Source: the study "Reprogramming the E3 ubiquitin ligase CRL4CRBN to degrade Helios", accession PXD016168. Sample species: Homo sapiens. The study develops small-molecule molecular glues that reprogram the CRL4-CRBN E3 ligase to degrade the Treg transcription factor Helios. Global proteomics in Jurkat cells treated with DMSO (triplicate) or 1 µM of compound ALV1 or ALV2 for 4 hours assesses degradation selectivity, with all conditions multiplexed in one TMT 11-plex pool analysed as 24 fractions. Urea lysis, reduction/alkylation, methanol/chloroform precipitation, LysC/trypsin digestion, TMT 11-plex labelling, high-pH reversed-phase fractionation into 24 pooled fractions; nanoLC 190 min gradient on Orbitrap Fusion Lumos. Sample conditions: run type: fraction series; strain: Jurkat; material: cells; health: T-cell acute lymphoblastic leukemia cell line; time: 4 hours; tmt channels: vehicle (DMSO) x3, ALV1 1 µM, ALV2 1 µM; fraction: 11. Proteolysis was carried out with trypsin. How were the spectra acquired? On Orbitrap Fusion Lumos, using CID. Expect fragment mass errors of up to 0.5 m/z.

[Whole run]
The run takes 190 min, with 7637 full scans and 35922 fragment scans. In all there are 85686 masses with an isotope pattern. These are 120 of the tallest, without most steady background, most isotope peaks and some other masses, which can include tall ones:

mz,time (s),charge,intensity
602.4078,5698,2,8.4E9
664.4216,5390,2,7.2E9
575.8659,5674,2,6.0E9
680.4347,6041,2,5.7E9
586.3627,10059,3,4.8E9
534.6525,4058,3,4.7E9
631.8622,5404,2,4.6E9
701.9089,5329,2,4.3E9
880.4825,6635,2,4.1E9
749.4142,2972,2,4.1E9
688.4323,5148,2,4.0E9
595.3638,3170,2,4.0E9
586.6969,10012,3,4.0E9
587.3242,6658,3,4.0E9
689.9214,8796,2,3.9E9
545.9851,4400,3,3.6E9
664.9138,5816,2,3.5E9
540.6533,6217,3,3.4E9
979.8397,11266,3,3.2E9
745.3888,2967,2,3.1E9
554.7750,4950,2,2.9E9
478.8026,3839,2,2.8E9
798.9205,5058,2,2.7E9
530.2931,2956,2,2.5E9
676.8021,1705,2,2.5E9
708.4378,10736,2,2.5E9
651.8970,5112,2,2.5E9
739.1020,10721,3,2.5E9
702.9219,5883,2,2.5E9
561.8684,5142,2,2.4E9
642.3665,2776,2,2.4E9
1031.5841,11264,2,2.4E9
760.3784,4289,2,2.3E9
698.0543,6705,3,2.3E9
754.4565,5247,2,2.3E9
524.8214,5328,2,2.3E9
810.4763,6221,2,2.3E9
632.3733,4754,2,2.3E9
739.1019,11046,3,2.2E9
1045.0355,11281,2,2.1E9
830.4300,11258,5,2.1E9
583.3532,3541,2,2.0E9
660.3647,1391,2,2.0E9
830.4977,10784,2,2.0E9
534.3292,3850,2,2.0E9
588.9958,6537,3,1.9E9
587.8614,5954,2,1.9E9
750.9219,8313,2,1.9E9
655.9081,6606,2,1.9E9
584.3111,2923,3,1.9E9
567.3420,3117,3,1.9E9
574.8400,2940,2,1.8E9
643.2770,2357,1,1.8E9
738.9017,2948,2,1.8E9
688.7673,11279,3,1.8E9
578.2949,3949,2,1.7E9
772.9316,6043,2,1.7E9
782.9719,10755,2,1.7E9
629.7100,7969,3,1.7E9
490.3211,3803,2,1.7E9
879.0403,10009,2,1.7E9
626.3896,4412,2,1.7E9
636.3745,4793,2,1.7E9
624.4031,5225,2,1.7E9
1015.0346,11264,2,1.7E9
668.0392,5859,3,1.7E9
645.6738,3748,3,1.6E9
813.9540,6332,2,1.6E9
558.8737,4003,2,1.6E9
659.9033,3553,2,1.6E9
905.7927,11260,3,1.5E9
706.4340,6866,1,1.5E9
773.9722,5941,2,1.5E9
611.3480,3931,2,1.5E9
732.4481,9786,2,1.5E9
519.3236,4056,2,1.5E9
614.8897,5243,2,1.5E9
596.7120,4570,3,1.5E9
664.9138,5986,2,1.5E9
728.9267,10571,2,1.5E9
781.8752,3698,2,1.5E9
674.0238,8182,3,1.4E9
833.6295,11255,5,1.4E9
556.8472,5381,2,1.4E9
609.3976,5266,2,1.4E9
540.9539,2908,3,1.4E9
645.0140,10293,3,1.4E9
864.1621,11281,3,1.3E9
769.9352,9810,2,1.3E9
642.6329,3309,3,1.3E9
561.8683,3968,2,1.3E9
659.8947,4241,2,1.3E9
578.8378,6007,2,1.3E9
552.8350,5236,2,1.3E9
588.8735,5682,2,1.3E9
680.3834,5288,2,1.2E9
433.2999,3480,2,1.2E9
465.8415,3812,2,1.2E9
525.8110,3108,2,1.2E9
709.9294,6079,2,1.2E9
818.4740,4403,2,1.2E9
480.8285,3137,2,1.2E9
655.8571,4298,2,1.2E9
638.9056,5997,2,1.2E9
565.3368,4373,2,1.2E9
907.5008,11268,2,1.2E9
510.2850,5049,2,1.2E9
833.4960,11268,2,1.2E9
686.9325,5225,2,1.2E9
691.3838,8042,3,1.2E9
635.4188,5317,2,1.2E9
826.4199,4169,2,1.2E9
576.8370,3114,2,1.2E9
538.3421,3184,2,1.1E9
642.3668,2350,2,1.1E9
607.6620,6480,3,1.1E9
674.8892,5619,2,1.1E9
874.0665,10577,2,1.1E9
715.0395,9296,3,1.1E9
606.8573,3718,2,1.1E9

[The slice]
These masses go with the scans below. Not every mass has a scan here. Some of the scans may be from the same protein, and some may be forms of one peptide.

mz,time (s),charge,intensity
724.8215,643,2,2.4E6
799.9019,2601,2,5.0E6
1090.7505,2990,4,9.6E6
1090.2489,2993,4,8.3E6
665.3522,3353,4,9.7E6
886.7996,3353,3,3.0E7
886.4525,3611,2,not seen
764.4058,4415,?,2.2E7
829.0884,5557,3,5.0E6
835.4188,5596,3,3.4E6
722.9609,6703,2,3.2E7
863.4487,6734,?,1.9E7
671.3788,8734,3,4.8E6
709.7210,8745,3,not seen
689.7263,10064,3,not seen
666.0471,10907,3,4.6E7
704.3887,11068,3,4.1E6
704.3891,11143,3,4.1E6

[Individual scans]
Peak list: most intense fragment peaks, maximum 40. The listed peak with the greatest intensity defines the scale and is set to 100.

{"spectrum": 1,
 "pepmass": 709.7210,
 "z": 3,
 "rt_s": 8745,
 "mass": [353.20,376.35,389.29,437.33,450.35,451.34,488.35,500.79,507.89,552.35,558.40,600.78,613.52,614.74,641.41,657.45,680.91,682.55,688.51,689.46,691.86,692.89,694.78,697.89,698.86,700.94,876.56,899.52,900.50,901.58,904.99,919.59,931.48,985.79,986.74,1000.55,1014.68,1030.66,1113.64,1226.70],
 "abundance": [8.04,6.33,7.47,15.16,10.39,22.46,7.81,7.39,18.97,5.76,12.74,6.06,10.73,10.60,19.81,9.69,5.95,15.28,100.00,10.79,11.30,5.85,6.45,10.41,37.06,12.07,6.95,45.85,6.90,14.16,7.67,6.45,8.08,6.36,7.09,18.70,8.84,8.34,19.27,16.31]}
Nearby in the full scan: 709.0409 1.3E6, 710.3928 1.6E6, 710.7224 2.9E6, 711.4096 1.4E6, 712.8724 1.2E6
Candidates:
#1 [+229.1629]-ISQM[+15.9949]PVILTPLHFDRD [firm, 99%]
Ions assigned:
y(4) 552.35
y(7) +PLH 899.52
y(7)²⁺ 450.35
y(8) +T 1000.55
y(8)²⁺ 500.79
y(9) +L 1113.64
y(10) +I 1226.70
b(3) +[+229.1629]-ISQ 558.40
b(6) +M[+15.9949]PV 901.58
b(6)²⁺ 451.34
b(7) +I 1014.68
b(7)²⁺ 507.89
b(14)²⁺ 919.59
b(4)-NH3 688.51
a(7) 986.74
y(7) isotope 900.50

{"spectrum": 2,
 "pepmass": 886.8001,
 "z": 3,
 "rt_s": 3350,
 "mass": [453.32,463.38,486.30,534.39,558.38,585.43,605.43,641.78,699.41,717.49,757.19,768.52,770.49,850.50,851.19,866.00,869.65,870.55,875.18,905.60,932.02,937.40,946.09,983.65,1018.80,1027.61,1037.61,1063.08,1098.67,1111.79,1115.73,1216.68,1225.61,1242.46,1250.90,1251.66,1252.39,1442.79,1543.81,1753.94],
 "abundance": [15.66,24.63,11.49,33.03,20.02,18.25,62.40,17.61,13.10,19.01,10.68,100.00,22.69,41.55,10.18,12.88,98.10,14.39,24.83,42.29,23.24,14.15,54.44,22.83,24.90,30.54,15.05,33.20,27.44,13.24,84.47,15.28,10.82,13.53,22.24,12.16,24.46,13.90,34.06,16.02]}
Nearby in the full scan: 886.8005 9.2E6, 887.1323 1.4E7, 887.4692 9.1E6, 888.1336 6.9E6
Candidates:
#1 [+229.1629]-GAQVNAVNQNGC[+57.0215]TPLHYAASK[+229.1629] [firm, 99%]
Ions assigned:
y(2) +SK[+229.1629] 463.38
y(3) +A 534.39
y(4) +A 605.43
y(5) +Y 768.52
y(6) +H 905.60
y(6)²⁺ 453.32
y(8) +PL 1115.73
y(8)²⁺ 558.38
y(9) +T 1216.68
y(11)²⁺ +GC[+57.0215] 717.49
y(17)²⁺ 1037.61
b(3) +[+229.1629]-GAQ 486.30
b(4) +V 585.43
b(5) +N 699.41
b(6) +A 770.49
b(7) +V 869.65
b(8) +N 983.65
b(9) +Q 1111.79
b(10) +N 1225.61
b(11)²⁺ +G 641.78
b(12) +C[+57.0215] 1442.79
b(13) +T 1543.81
b(15) +PL 1753.94
b(16)²⁺ +H 946.09
b(17)²⁺ +Y 1027.61
b(18)²⁺ +A 1063.08
y(7) or b(17)-H2O²⁺ 1018.80
b(19)²⁺ or y(8)-NH3 1098.67
b(7) isotope 870.55

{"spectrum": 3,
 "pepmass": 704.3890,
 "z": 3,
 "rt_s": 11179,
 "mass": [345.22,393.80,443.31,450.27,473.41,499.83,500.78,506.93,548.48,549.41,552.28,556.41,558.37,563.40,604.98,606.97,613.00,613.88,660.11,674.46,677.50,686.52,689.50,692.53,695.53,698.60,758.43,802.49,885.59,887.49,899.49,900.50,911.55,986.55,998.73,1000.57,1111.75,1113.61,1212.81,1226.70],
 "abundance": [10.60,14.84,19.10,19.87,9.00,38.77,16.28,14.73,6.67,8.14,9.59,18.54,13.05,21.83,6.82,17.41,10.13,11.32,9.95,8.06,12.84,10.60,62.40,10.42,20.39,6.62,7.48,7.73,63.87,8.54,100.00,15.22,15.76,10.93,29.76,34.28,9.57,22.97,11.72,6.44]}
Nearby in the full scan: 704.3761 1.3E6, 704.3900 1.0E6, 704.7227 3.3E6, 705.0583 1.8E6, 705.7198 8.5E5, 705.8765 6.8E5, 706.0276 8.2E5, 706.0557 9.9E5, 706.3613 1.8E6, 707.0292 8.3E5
Compared with scan 1, this peptide measures about 16.00 Da lighter. The peaks in common include scan 1's b(3), y(4), y(7), y(7)²⁺, y(8), y(9) and y(10). Shifted by that mass, divided by the ion's charge: that scan's b(6) to 885.59, b(7) to 998.73, b(7)²⁺ to 499.83, b(14)²⁺ to 911.55.
Candidates:
#1 [+229.1629]-ISQMPVILTPLHFDRD [firm, 99%]
Ions assigned:
y(4) 552.28
y(6) +LH 802.49
y(7) +P 899.49
y(7)²⁺ 450.27
y(8) +T 1000.57
y(9) +L 1113.61
y(10) +I 1226.70
y(10)²⁺ 613.88
b(3) +[+229.1629]-ISQ 558.37
b(4) +M 689.50
b(5)²⁺ +P 393.80
b(6) +V 885.59
b(7) +I 998.73
b(7)²⁺ 499.83
b(8) +L 1111.75
b(8)²⁺ 556.41
b(9) +T 1212.81
b(9)²⁺ 606.97
b(14)²⁺ 911.55
y(9)-H2O²⁺ 548.48
y(10)-H2O²⁺ 604.98
a(5) 758.43
y(5)²⁺ or b(4)²⁺ 345.22
precursor-H2O³⁺ 698.60
y(7) isotope 900.50

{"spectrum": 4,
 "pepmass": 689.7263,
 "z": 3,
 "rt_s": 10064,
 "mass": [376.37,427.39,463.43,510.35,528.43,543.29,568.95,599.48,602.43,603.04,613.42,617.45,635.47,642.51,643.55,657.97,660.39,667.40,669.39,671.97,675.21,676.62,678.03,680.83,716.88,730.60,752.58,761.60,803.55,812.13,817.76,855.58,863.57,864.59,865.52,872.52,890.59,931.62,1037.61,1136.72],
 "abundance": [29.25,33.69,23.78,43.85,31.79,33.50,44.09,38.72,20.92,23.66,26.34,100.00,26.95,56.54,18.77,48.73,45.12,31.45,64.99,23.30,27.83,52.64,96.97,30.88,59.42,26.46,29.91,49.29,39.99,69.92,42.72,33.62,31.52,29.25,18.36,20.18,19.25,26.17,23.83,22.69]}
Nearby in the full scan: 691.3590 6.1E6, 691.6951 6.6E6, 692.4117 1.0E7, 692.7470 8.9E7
Candidates: not identified

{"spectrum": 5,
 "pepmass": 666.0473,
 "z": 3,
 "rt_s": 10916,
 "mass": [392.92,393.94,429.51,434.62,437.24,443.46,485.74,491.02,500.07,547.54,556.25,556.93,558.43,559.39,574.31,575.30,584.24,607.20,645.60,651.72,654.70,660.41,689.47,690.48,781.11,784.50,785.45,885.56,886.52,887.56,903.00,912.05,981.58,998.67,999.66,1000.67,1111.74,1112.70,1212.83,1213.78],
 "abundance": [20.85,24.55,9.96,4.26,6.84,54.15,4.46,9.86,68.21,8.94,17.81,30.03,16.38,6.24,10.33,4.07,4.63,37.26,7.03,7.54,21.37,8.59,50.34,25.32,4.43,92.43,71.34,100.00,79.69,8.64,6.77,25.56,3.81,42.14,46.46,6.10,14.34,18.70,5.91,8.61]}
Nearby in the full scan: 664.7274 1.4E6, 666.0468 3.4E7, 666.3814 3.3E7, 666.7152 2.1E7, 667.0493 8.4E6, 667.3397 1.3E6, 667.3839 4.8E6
Relative to scan 3, this peptide measures about 115.03 Da lighter. Recurring here: scan 3's b(3), b(4), b(5)²⁺, b(9) and b(9)²⁺. Shifted by that mass, divided by the ion's charge: scan 3's y(4) to 437.24 (y(3) here), y(7) to 784.50 (y(6) here), y(7)²⁺ to 392.92 (y(6)²⁺ here).
Candidates:
#1 [+229.1629]-ISQMPVILTPLHFDR [firm, 99%]
Ions assigned:
y(3) +FDR 437.24
y(4) +H 574.31
y(6) +PL 784.50
y(6)²⁺ 392.92
y(7)²⁺ +T 443.46
y(11)²⁺ 654.70
b(3) +[+229.1629]-ISQ 558.43
b(4) +M 689.47
b(5)²⁺ +P 393.94
b(9) 1212.83
b(9)²⁺ 607.20
y(11)-H2O²⁺ 645.60
b(7)-H2O²⁺ or y(8)-H2O²⁺ 491.02
b(7)²⁺ or y(8)²⁺ 500.07
b(8)-H2O²⁺ or y(9)-H2O²⁺ 547.54
y(7) or b(6) 885.56
y(8) or b(7) 998.67
y(9) or b(8) 1111.74
precursor-H2O³⁺ 660.41
b(3) isotope 559.39
y(4) isotope 575.30
b(4) isotope 690.48

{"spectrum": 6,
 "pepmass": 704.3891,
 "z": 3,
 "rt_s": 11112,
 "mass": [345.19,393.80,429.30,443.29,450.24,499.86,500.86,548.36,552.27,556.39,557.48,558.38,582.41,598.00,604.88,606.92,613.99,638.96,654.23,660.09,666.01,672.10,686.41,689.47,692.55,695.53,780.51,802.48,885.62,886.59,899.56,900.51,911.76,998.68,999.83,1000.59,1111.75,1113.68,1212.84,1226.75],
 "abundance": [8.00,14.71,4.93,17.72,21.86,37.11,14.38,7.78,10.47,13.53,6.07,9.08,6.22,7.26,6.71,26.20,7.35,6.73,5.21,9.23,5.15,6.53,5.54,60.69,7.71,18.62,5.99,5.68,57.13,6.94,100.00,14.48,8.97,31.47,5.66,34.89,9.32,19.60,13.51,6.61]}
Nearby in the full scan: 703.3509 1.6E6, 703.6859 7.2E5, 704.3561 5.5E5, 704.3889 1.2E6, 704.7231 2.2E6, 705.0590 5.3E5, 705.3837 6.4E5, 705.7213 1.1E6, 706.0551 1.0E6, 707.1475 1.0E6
Same precursor as scan 3. The peaks in common include that scan's y(4), y(6), y(7), y(7)²⁺, y(8), y(9), y(10) and y(10)²⁺.
Candidates:
#1 [+229.1629]-ISQMPVILTPLHFDRD [firm, 99%]
Ions assigned:
y(4) 552.27
y(6) +LH 802.48
y(7) +P 899.56
y(7)²⁺ 450.24
y(8) +T 1000.59
y(9) +L 1113.68
y(10) +I 1226.75
y(10)²⁺ 613.99
b(3) +[+229.1629]-ISQ 558.38
b(5)²⁺ +MP 393.80
b(6) +V 885.62
b(7) +I 998.68
b(7)²⁺ 499.86
b(8) +L 1111.75
b(8)²⁺ 556.39
b(9) +T 1212.84
b(9)²⁺ 606.92
b(12)²⁺ +PLH 780.51
b(14)²⁺ +FD 911.76
b(15)³⁺ +R 660.09
y(9)-H2O²⁺ 548.36
y(10)-H2O²⁺ 604.88
b(9)-H2O²⁺ 598.00
y(5)²⁺ or b(4)²⁺ 345.19
b(4) or y(5) 689.47
b(6) isotope 886.59
y(7) isotope 900.51
b(7) isotope 999.83

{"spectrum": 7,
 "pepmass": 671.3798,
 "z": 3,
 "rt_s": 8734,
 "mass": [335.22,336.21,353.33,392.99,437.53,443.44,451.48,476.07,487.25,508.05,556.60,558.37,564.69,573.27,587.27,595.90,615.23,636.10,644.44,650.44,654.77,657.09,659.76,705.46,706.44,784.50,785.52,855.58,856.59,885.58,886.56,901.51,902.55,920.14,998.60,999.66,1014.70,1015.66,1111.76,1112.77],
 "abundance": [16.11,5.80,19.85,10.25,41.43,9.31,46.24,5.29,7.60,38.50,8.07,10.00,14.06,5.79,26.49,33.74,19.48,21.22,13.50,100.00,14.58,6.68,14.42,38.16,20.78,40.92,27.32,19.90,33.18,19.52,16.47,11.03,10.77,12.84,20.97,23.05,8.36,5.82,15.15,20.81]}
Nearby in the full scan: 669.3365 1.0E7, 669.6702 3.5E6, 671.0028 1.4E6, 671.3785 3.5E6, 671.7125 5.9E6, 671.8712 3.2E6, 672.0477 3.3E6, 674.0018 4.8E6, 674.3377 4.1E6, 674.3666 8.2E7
Relative to scan 5, the neutral mass is about 16.00 Da heavier. The peaks in common include scan 5's b(3), y(6), y(6)²⁺ and y(7)²⁺. Shifted by that mass, divided by the ion's charge: that scan's b(4) to 705.46, b(9)²⁺ to 615.23.
Candidates:
#1 [+229.1629]-ISQM[+15.9949]PVILTPLHFDR [firm, 99%]
Ions assigned:
y(6) 784.50
y(6)²⁺ 392.99
y(7) +T 885.58
y(7)²⁺ 443.44
y(8) +L 998.60
y(9) +I 1111.76
y(9)²⁺ 556.60
b(3) +[+229.1629]-ISQ 558.37
b(4) +M[+15.9949] 705.46
b(4)²⁺ 353.33
b(6) +PV 901.51
b(6)²⁺ 451.48
b(7) +I 1014.70
b(7)²⁺ 508.05
b(8)²⁺ +L 564.69
b(9)²⁺ +T 615.23
y(11)²⁺ or b(10)-H2O²⁺ 654.77
b(4) isotope 706.44
b(7) isotope 1015.66

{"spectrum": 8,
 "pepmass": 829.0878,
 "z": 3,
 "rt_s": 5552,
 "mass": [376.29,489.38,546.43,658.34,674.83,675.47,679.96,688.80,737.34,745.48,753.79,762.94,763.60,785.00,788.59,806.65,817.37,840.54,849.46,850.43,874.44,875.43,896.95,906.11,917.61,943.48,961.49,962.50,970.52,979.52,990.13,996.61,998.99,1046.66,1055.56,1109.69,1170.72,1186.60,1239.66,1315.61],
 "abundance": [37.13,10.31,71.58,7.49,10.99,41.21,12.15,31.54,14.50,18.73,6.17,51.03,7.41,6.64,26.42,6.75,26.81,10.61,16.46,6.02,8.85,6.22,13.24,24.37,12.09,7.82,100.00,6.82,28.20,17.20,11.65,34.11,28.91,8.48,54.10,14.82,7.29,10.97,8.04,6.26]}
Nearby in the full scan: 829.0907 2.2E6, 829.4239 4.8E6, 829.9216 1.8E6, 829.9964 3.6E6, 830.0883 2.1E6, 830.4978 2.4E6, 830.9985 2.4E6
Candidates:
#1 [+229.1629]-NENTEGSPQED[-18.0106]GVELEGLK[+229.1629] [good, 90%]
Ions assigned:
y(1) +K[+229.1629] 376.29
y(2) +L 489.38
y(3) +G 546.43
y(4) +E 675.47
y(5) +L 788.59
y(6) +E 917.61
y(9) +D[-18.0106]GV 1170.72
y(12)²⁺ +PQE 762.94
y(13)²⁺ +S 806.65
b(5) 817.37
b(6) +G 874.44
b(7) +S 961.49
b(9) +PQ 1186.60
b(10) +E 1315.61
b(10)²⁺ 658.34
b(13)²⁺ +D[-18.0106]GV 785.00
b(14)²⁺ +E 849.46
b(15)²⁺ +L 906.11
b(16)²⁺ +E 970.52
b(17)²⁺ +G 998.99
b(18)²⁺ +L 1055.56
b(7)-H2O 943.48
b(14)-H2O²⁺ 840.54
b(15)-H2O²⁺ 896.95
b(17)-H2O²⁺ 990.13
b(18)-H2O²⁺ 1046.66
b(6) isotope 875.43
b(7) isotope 962.50

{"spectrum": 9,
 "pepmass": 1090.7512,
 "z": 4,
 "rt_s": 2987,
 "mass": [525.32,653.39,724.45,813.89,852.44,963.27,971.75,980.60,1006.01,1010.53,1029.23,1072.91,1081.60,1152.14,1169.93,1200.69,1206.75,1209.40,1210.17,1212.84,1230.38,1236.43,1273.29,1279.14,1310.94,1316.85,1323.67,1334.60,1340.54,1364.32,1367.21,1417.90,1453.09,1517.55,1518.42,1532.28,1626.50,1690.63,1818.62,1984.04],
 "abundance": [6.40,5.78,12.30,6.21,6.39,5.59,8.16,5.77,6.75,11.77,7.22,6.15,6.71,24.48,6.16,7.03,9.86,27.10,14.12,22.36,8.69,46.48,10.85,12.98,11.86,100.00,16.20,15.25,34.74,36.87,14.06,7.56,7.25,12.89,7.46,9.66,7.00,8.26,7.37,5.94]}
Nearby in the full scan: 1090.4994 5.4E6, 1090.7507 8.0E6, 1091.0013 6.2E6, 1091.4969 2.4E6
Candidates:
#1 [+229.1629]-NQPSPDAAASQTQTSPAHPSVDPC[+57.0215]TEESEEQQAQLAAGGH at M+2 [good, 85%]
#2 other [speculative, 15%]
Ions assigned:
y(6) 525.32
y(7) +Q 653.39
y(8) +A 724.45
y(9) +Q 852.44
y(10) +Q 980.60
y(18)²⁺ 971.75
y(19)²⁺ +D 1029.23
b(8) 1010.53
b(9) +A 1081.60
b(14)²⁺ 813.89
b(22)²⁺ 1209.40
b(26)²⁺ 1453.09
b(27)²⁺ +E 1517.55
y(23)-H2O²⁺ or y(23)-NH3²⁺ 1230.38

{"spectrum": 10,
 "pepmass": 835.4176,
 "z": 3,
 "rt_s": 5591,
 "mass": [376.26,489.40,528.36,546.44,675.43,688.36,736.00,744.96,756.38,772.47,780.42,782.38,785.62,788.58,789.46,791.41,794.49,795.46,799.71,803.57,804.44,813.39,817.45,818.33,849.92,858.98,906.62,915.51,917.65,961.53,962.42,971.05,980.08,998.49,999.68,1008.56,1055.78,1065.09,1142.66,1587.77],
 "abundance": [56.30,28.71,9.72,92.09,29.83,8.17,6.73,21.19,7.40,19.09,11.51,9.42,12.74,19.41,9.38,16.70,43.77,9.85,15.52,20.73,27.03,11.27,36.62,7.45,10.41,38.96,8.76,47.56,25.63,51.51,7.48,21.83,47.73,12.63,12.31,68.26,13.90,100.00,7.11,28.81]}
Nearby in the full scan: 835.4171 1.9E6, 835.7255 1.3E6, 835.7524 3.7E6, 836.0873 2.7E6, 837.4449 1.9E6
Relative to scan 8, the neutral mass is about 18.99 Da heavier. Recurring here: scan 8's b(5), b(7), y(1), y(2), y(3), y(4), y(5) and y(6). Moved by the same mass, divided by the ion's charge: that scan's b(13)²⁺ to 794.49, b(14)²⁺ to 858.98, b(15)²⁺ to 915.51, b(16)²⁺ to 980.08, b(17)²⁺ to 1008.56.
Candidates:
#1 [+229.1629]-NENTEGSPQ[+0.9840]EDGVELEGLK[+229.1629] [good, 85%]
#2 [+229.1629]-N[+0.9840]ENTEGSPQEDGVELEGLK[+229.1629] [speculative, 5%]
Ions assigned (first sequence):
y(1) +K[+229.1629] 376.26
y(2) +L 489.40
y(3) +G 546.44
y(4) +E 675.43
y(5) +L 788.58
y(6) +E 917.65
y(12)²⁺ 772.47
b(4) 688.36
b(5) +E 817.45
b(7) +GS 961.53
b(12)²⁺ 744.96
b(13) +V 1587.77
b(13)²⁺ 794.49
b(14)²⁺ +E 858.98
b(15)²⁺ +L 915.51
b(16)²⁺ +E 980.08
b(17)²⁺ +G 1008.56
b(18)²⁺ +L 1065.09
b(12)-H2O²⁺ 736.00
b(13)-H2O²⁺ 785.62
b(14)-H2O²⁺ 849.92
b(15)-H2O²⁺ 906.62
b(16)-H2O²⁺ 971.05
y(3)-H2O or y(8)-H2O²⁺ 528.36
b(5) isotope 818.33
b(7) isotope 962.42

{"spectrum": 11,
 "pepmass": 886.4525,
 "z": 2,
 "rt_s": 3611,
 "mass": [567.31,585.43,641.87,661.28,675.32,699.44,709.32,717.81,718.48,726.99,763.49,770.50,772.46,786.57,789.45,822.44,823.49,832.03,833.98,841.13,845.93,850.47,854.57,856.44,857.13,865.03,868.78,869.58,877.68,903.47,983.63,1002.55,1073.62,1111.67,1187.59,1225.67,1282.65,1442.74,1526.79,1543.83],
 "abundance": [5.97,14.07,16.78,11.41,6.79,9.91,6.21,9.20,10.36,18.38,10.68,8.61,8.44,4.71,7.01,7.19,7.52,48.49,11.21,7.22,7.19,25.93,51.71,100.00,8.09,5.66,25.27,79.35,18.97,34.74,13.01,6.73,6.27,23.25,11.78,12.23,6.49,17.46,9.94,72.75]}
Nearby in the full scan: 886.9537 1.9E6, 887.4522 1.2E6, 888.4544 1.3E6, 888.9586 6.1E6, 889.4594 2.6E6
Compared with scan 2, the neutral mass is about 886.49 Da lighter. Shared peaks include that scan's b(5), b(6), b(7), b(8), b(9), b(10), b(12) and b(13).
Candidates:
#1 [+229.1629]-GAQVNAVNQNGC[+57.0215]TPL [firm, 99%]
Ions assigned:
y(6) 661.28
y(7) +Q 789.45
y(8) +N 903.47
y(9) +V 1002.55
y(10) +A 1073.62
y(11) +N 1187.59
b(4) 585.43
b(5) +N 699.44
b(6) +A 770.50
b(7) +V 869.58
b(8) +N 983.63
b(9) +Q 1111.67
b(10) +N 1225.67
b(11) +G 1282.65
b(12) +C[+57.0215] 1442.74
b(13) +T 1543.83
y(7)-NH3 772.46
b(4)-H2O 567.31
b(13)-NH3 1526.79
precursor-H2O²⁺ 877.68

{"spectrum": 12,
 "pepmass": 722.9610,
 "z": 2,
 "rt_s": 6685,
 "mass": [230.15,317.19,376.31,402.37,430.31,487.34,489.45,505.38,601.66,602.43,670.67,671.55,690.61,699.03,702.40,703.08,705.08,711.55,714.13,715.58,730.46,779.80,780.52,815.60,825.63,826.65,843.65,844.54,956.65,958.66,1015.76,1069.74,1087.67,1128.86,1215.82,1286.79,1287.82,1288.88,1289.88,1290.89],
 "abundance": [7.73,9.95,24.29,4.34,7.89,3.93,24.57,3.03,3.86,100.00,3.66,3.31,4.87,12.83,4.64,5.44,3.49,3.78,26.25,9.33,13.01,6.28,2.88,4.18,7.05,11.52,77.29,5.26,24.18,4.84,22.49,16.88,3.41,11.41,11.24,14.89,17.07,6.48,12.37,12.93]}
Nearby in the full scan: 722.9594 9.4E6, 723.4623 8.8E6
Candidates:
#1 [+229.1629]-SIGDQIILK[+229.1629] [firm, 99%]
Ions assigned:
y(1) +K[+229.1629] 376.31
y(2) +L 489.45
y(4) +II 715.58
y(5) +Q 843.65
y(6) +D 958.66
y(7) +G 1015.76
y(8) +I 1128.86
b(1) +[+229.1629]-S 317.19
b(2) +I 430.31
b(3) +G 487.34
b(5) +DQ 730.46
b(7) +II 956.65
b(8) +L 1069.74
y(5)-NH3 826.65
a(2) 402.37
a(5) 702.40
a(6) 815.60
b(4) or y(3) 602.43
precursor-H2O²⁺ 714.13
y(5) isotope 844.54

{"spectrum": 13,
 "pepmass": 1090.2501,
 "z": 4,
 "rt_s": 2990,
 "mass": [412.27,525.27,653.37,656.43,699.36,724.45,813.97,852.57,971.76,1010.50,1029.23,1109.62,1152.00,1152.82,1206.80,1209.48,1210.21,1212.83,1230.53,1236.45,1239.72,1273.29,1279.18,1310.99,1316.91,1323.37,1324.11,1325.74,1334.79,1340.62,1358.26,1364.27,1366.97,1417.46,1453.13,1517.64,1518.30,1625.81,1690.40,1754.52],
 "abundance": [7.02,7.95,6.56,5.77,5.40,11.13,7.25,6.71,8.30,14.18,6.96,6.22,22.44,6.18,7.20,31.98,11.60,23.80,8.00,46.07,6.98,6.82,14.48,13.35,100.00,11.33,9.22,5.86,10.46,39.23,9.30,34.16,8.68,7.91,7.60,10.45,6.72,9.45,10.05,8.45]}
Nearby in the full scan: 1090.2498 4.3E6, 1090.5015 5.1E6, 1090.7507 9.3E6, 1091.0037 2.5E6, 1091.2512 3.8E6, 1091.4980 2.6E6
Candidates:
#1 [+229.1629]-NQPSPDAAASQTQTSPAHPSVDPC[+57.0215]TEESEEQQAQLAAGGH [good, 90%]
Ions assigned:
y(5) 412.27
y(6) +L 525.27
y(7) +Q 653.37
y(8) +A 724.45
y(9) +Q 852.57
y(11) +EQ 1109.62
y(13) +SE 1325.74
y(18)²⁺ 971.76
y(19)²⁺ +D 1029.23
y(25)²⁺ 1323.37
y(26)²⁺ +S 1366.97
y(27)²⁺ +T 1417.46
b(4) 656.43
b(8) 1010.50
b(12)²⁺ 699.36
b(14)²⁺ +QT 813.97
b(21)²⁺ 1152.00
b(22)²⁺ +D 1209.48
b(26)²⁺ 1453.13
b(27)²⁺ +E 1517.64
y(23)-NH3²⁺ or y(23)-H2O²⁺ 1230.53

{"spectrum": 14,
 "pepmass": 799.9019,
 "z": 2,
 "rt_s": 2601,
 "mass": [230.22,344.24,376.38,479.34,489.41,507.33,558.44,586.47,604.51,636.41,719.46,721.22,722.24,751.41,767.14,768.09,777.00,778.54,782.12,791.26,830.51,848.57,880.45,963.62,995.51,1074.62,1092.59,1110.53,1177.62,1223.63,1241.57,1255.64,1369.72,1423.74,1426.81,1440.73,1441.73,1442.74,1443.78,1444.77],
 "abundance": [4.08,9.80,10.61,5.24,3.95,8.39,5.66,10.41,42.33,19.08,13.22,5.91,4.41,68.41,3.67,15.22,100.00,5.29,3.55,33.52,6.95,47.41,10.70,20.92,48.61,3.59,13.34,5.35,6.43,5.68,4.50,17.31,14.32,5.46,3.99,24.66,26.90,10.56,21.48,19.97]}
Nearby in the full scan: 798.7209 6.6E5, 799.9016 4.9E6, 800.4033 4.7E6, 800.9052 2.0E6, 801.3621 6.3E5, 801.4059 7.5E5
Candidates:
#1 [+229.1629]-NYEDEDS[+27.9949]LK[+229.1629] [good, 90%]
Ions assigned:
y(1) +K[+229.1629] 376.38
y(3) +S[+27.9949]L 604.51
y(4) +D 719.46
y(5) +E 848.57
y(6) +D 963.62
y(7) +E 1092.59
y(8) +Y 1255.64
b(1) +[+229.1629]-N 344.24
b(2) +Y 507.33
b(3) +E 636.41
b(4) +D 751.41
b(5) +E 880.45
b(6) +D 995.51
b(7) +S[+27.9949] 1110.53
b(8) +L 1223.63
y(3)-H2O 586.47
y(5)-H2O 830.51
y(7)-H2O 1074.62
a(2) 479.34
precursor-H2O²⁺ 791.26

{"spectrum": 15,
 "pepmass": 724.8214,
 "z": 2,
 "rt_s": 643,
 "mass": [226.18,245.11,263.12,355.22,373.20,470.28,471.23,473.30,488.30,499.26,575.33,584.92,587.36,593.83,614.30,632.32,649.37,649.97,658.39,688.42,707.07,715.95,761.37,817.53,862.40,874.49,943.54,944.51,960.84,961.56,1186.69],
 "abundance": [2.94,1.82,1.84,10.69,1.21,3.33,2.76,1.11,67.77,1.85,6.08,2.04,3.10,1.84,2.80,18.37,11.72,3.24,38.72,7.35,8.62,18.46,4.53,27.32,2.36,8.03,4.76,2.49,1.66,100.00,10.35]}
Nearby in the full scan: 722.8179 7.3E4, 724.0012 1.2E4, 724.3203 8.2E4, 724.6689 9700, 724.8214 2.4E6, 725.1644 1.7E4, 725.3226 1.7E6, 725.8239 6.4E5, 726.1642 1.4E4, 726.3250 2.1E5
Against scan 8, the neutral mass is about 1036.61 Da lighter. Shared peaks include scan 8's b(5), b(6), b(7) and b(9).
Candidates:
#1 [+229.1629]-NENTEGSPQED [firm, 99%]
Ions assigned:
y(2) +ED 263.12
y(4) +PQ 488.30
y(5) +S 575.33
y(6) +G 632.32
y(7) +E 761.37
y(8) +T 862.40
b(2) +[+229.1629]-NE 473.30
b(3) +N 587.36
b(4) +T 688.42
b(5) +E 817.53
b(6) +G 874.49
b(7) +S 961.56
b(9) +PQ 1186.69
y(2)-H2O 245.11
y(3)-H2O 373.20
y(4)-H2O 470.28
y(6)-H2O 614.30
b(7)-H2O 943.54
precursor-H2O²⁺ 715.95

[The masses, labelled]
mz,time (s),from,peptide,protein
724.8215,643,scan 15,[+229.1629]-NENTEGSPQED,TOP2A
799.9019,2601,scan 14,[+229.1629]-NYEDEDS[+27.9949]LK[+229.1629],TOP2A
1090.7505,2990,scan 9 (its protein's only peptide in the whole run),[+229.1629]-NQPSPDAAASQTQTSPAHPSVDPC[+57.0215]TEESEEQQAQLAAGGH at M+2,MFSD6 (rests on one peptide)
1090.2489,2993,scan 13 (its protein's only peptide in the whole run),[+229.1629]-NQPSPDAAASQTQTSPAHPSVDPC[+57.0215]TEESEEQQAQLAAGGH,MFSD6 (rests on one peptide)
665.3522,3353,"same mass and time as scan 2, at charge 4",[+229.1629]-GAQVNAVNQNGC[+57.0215]TPLHYAASK[+229.1629],PSMD10
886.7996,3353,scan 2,[+229.1629]-GAQVNAVNQNGC[+57.0215]TPLHYAASK[+229.1629],PSMD10
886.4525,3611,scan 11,[+229.1629]-GAQVNAVNQNGC[+57.0215]TPL,PSMD10
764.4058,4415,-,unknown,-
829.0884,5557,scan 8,[+229.1629]-NENTEGSPQED[-18.0106]GVELEGLK[+229.1629],TOP2A
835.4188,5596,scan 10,[+229.1629]-NENTEGSPQ[+0.9840]EDGVELEGLK[+229.1629] (site uncertain),TOP2A
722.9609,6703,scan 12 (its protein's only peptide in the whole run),[+229.1629]-SIGDQIILK[+229.1629],RPGR (rests on one peptide)
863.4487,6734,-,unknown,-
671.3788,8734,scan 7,[+229.1629]-ISQM[+15.9949]PVILTPLHFDR,GMPS
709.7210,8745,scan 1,[+229.1629]-ISQM[+15.9949]PVILTPLHFDRD,GMPS
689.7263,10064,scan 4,unknown,-
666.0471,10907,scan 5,[+229.1629]-ISQMPVILTPLHFDR,GMPS
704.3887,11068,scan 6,[+229.1629]-ISQMPVILTPLHFDRD,GMPS
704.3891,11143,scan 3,[+229.1629]-ISQMPVILTPLHFDRD,GMPS

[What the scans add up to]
- Scans 1, 3, 5, 6 and 7: 2 peptides of GMP synthase [glutamine-hydrolyzing] (GMPS, P49915). These scans cover residues 608-623 of its 693 residues.
- Scans 2 and 11: 2 peptides of 26S proteasome non-ATPase regulatory subunit 10 (PSMD10, O75832). These scans cover residues 96-116 of its 226 residues.
- Scans 8, 10, 14 and 15: 3 peptides of DNA topoisomerase 2-alpha (TOP2A, P11388). These scans cover residues 521-529 and 1241-1259 of its 1531 residues.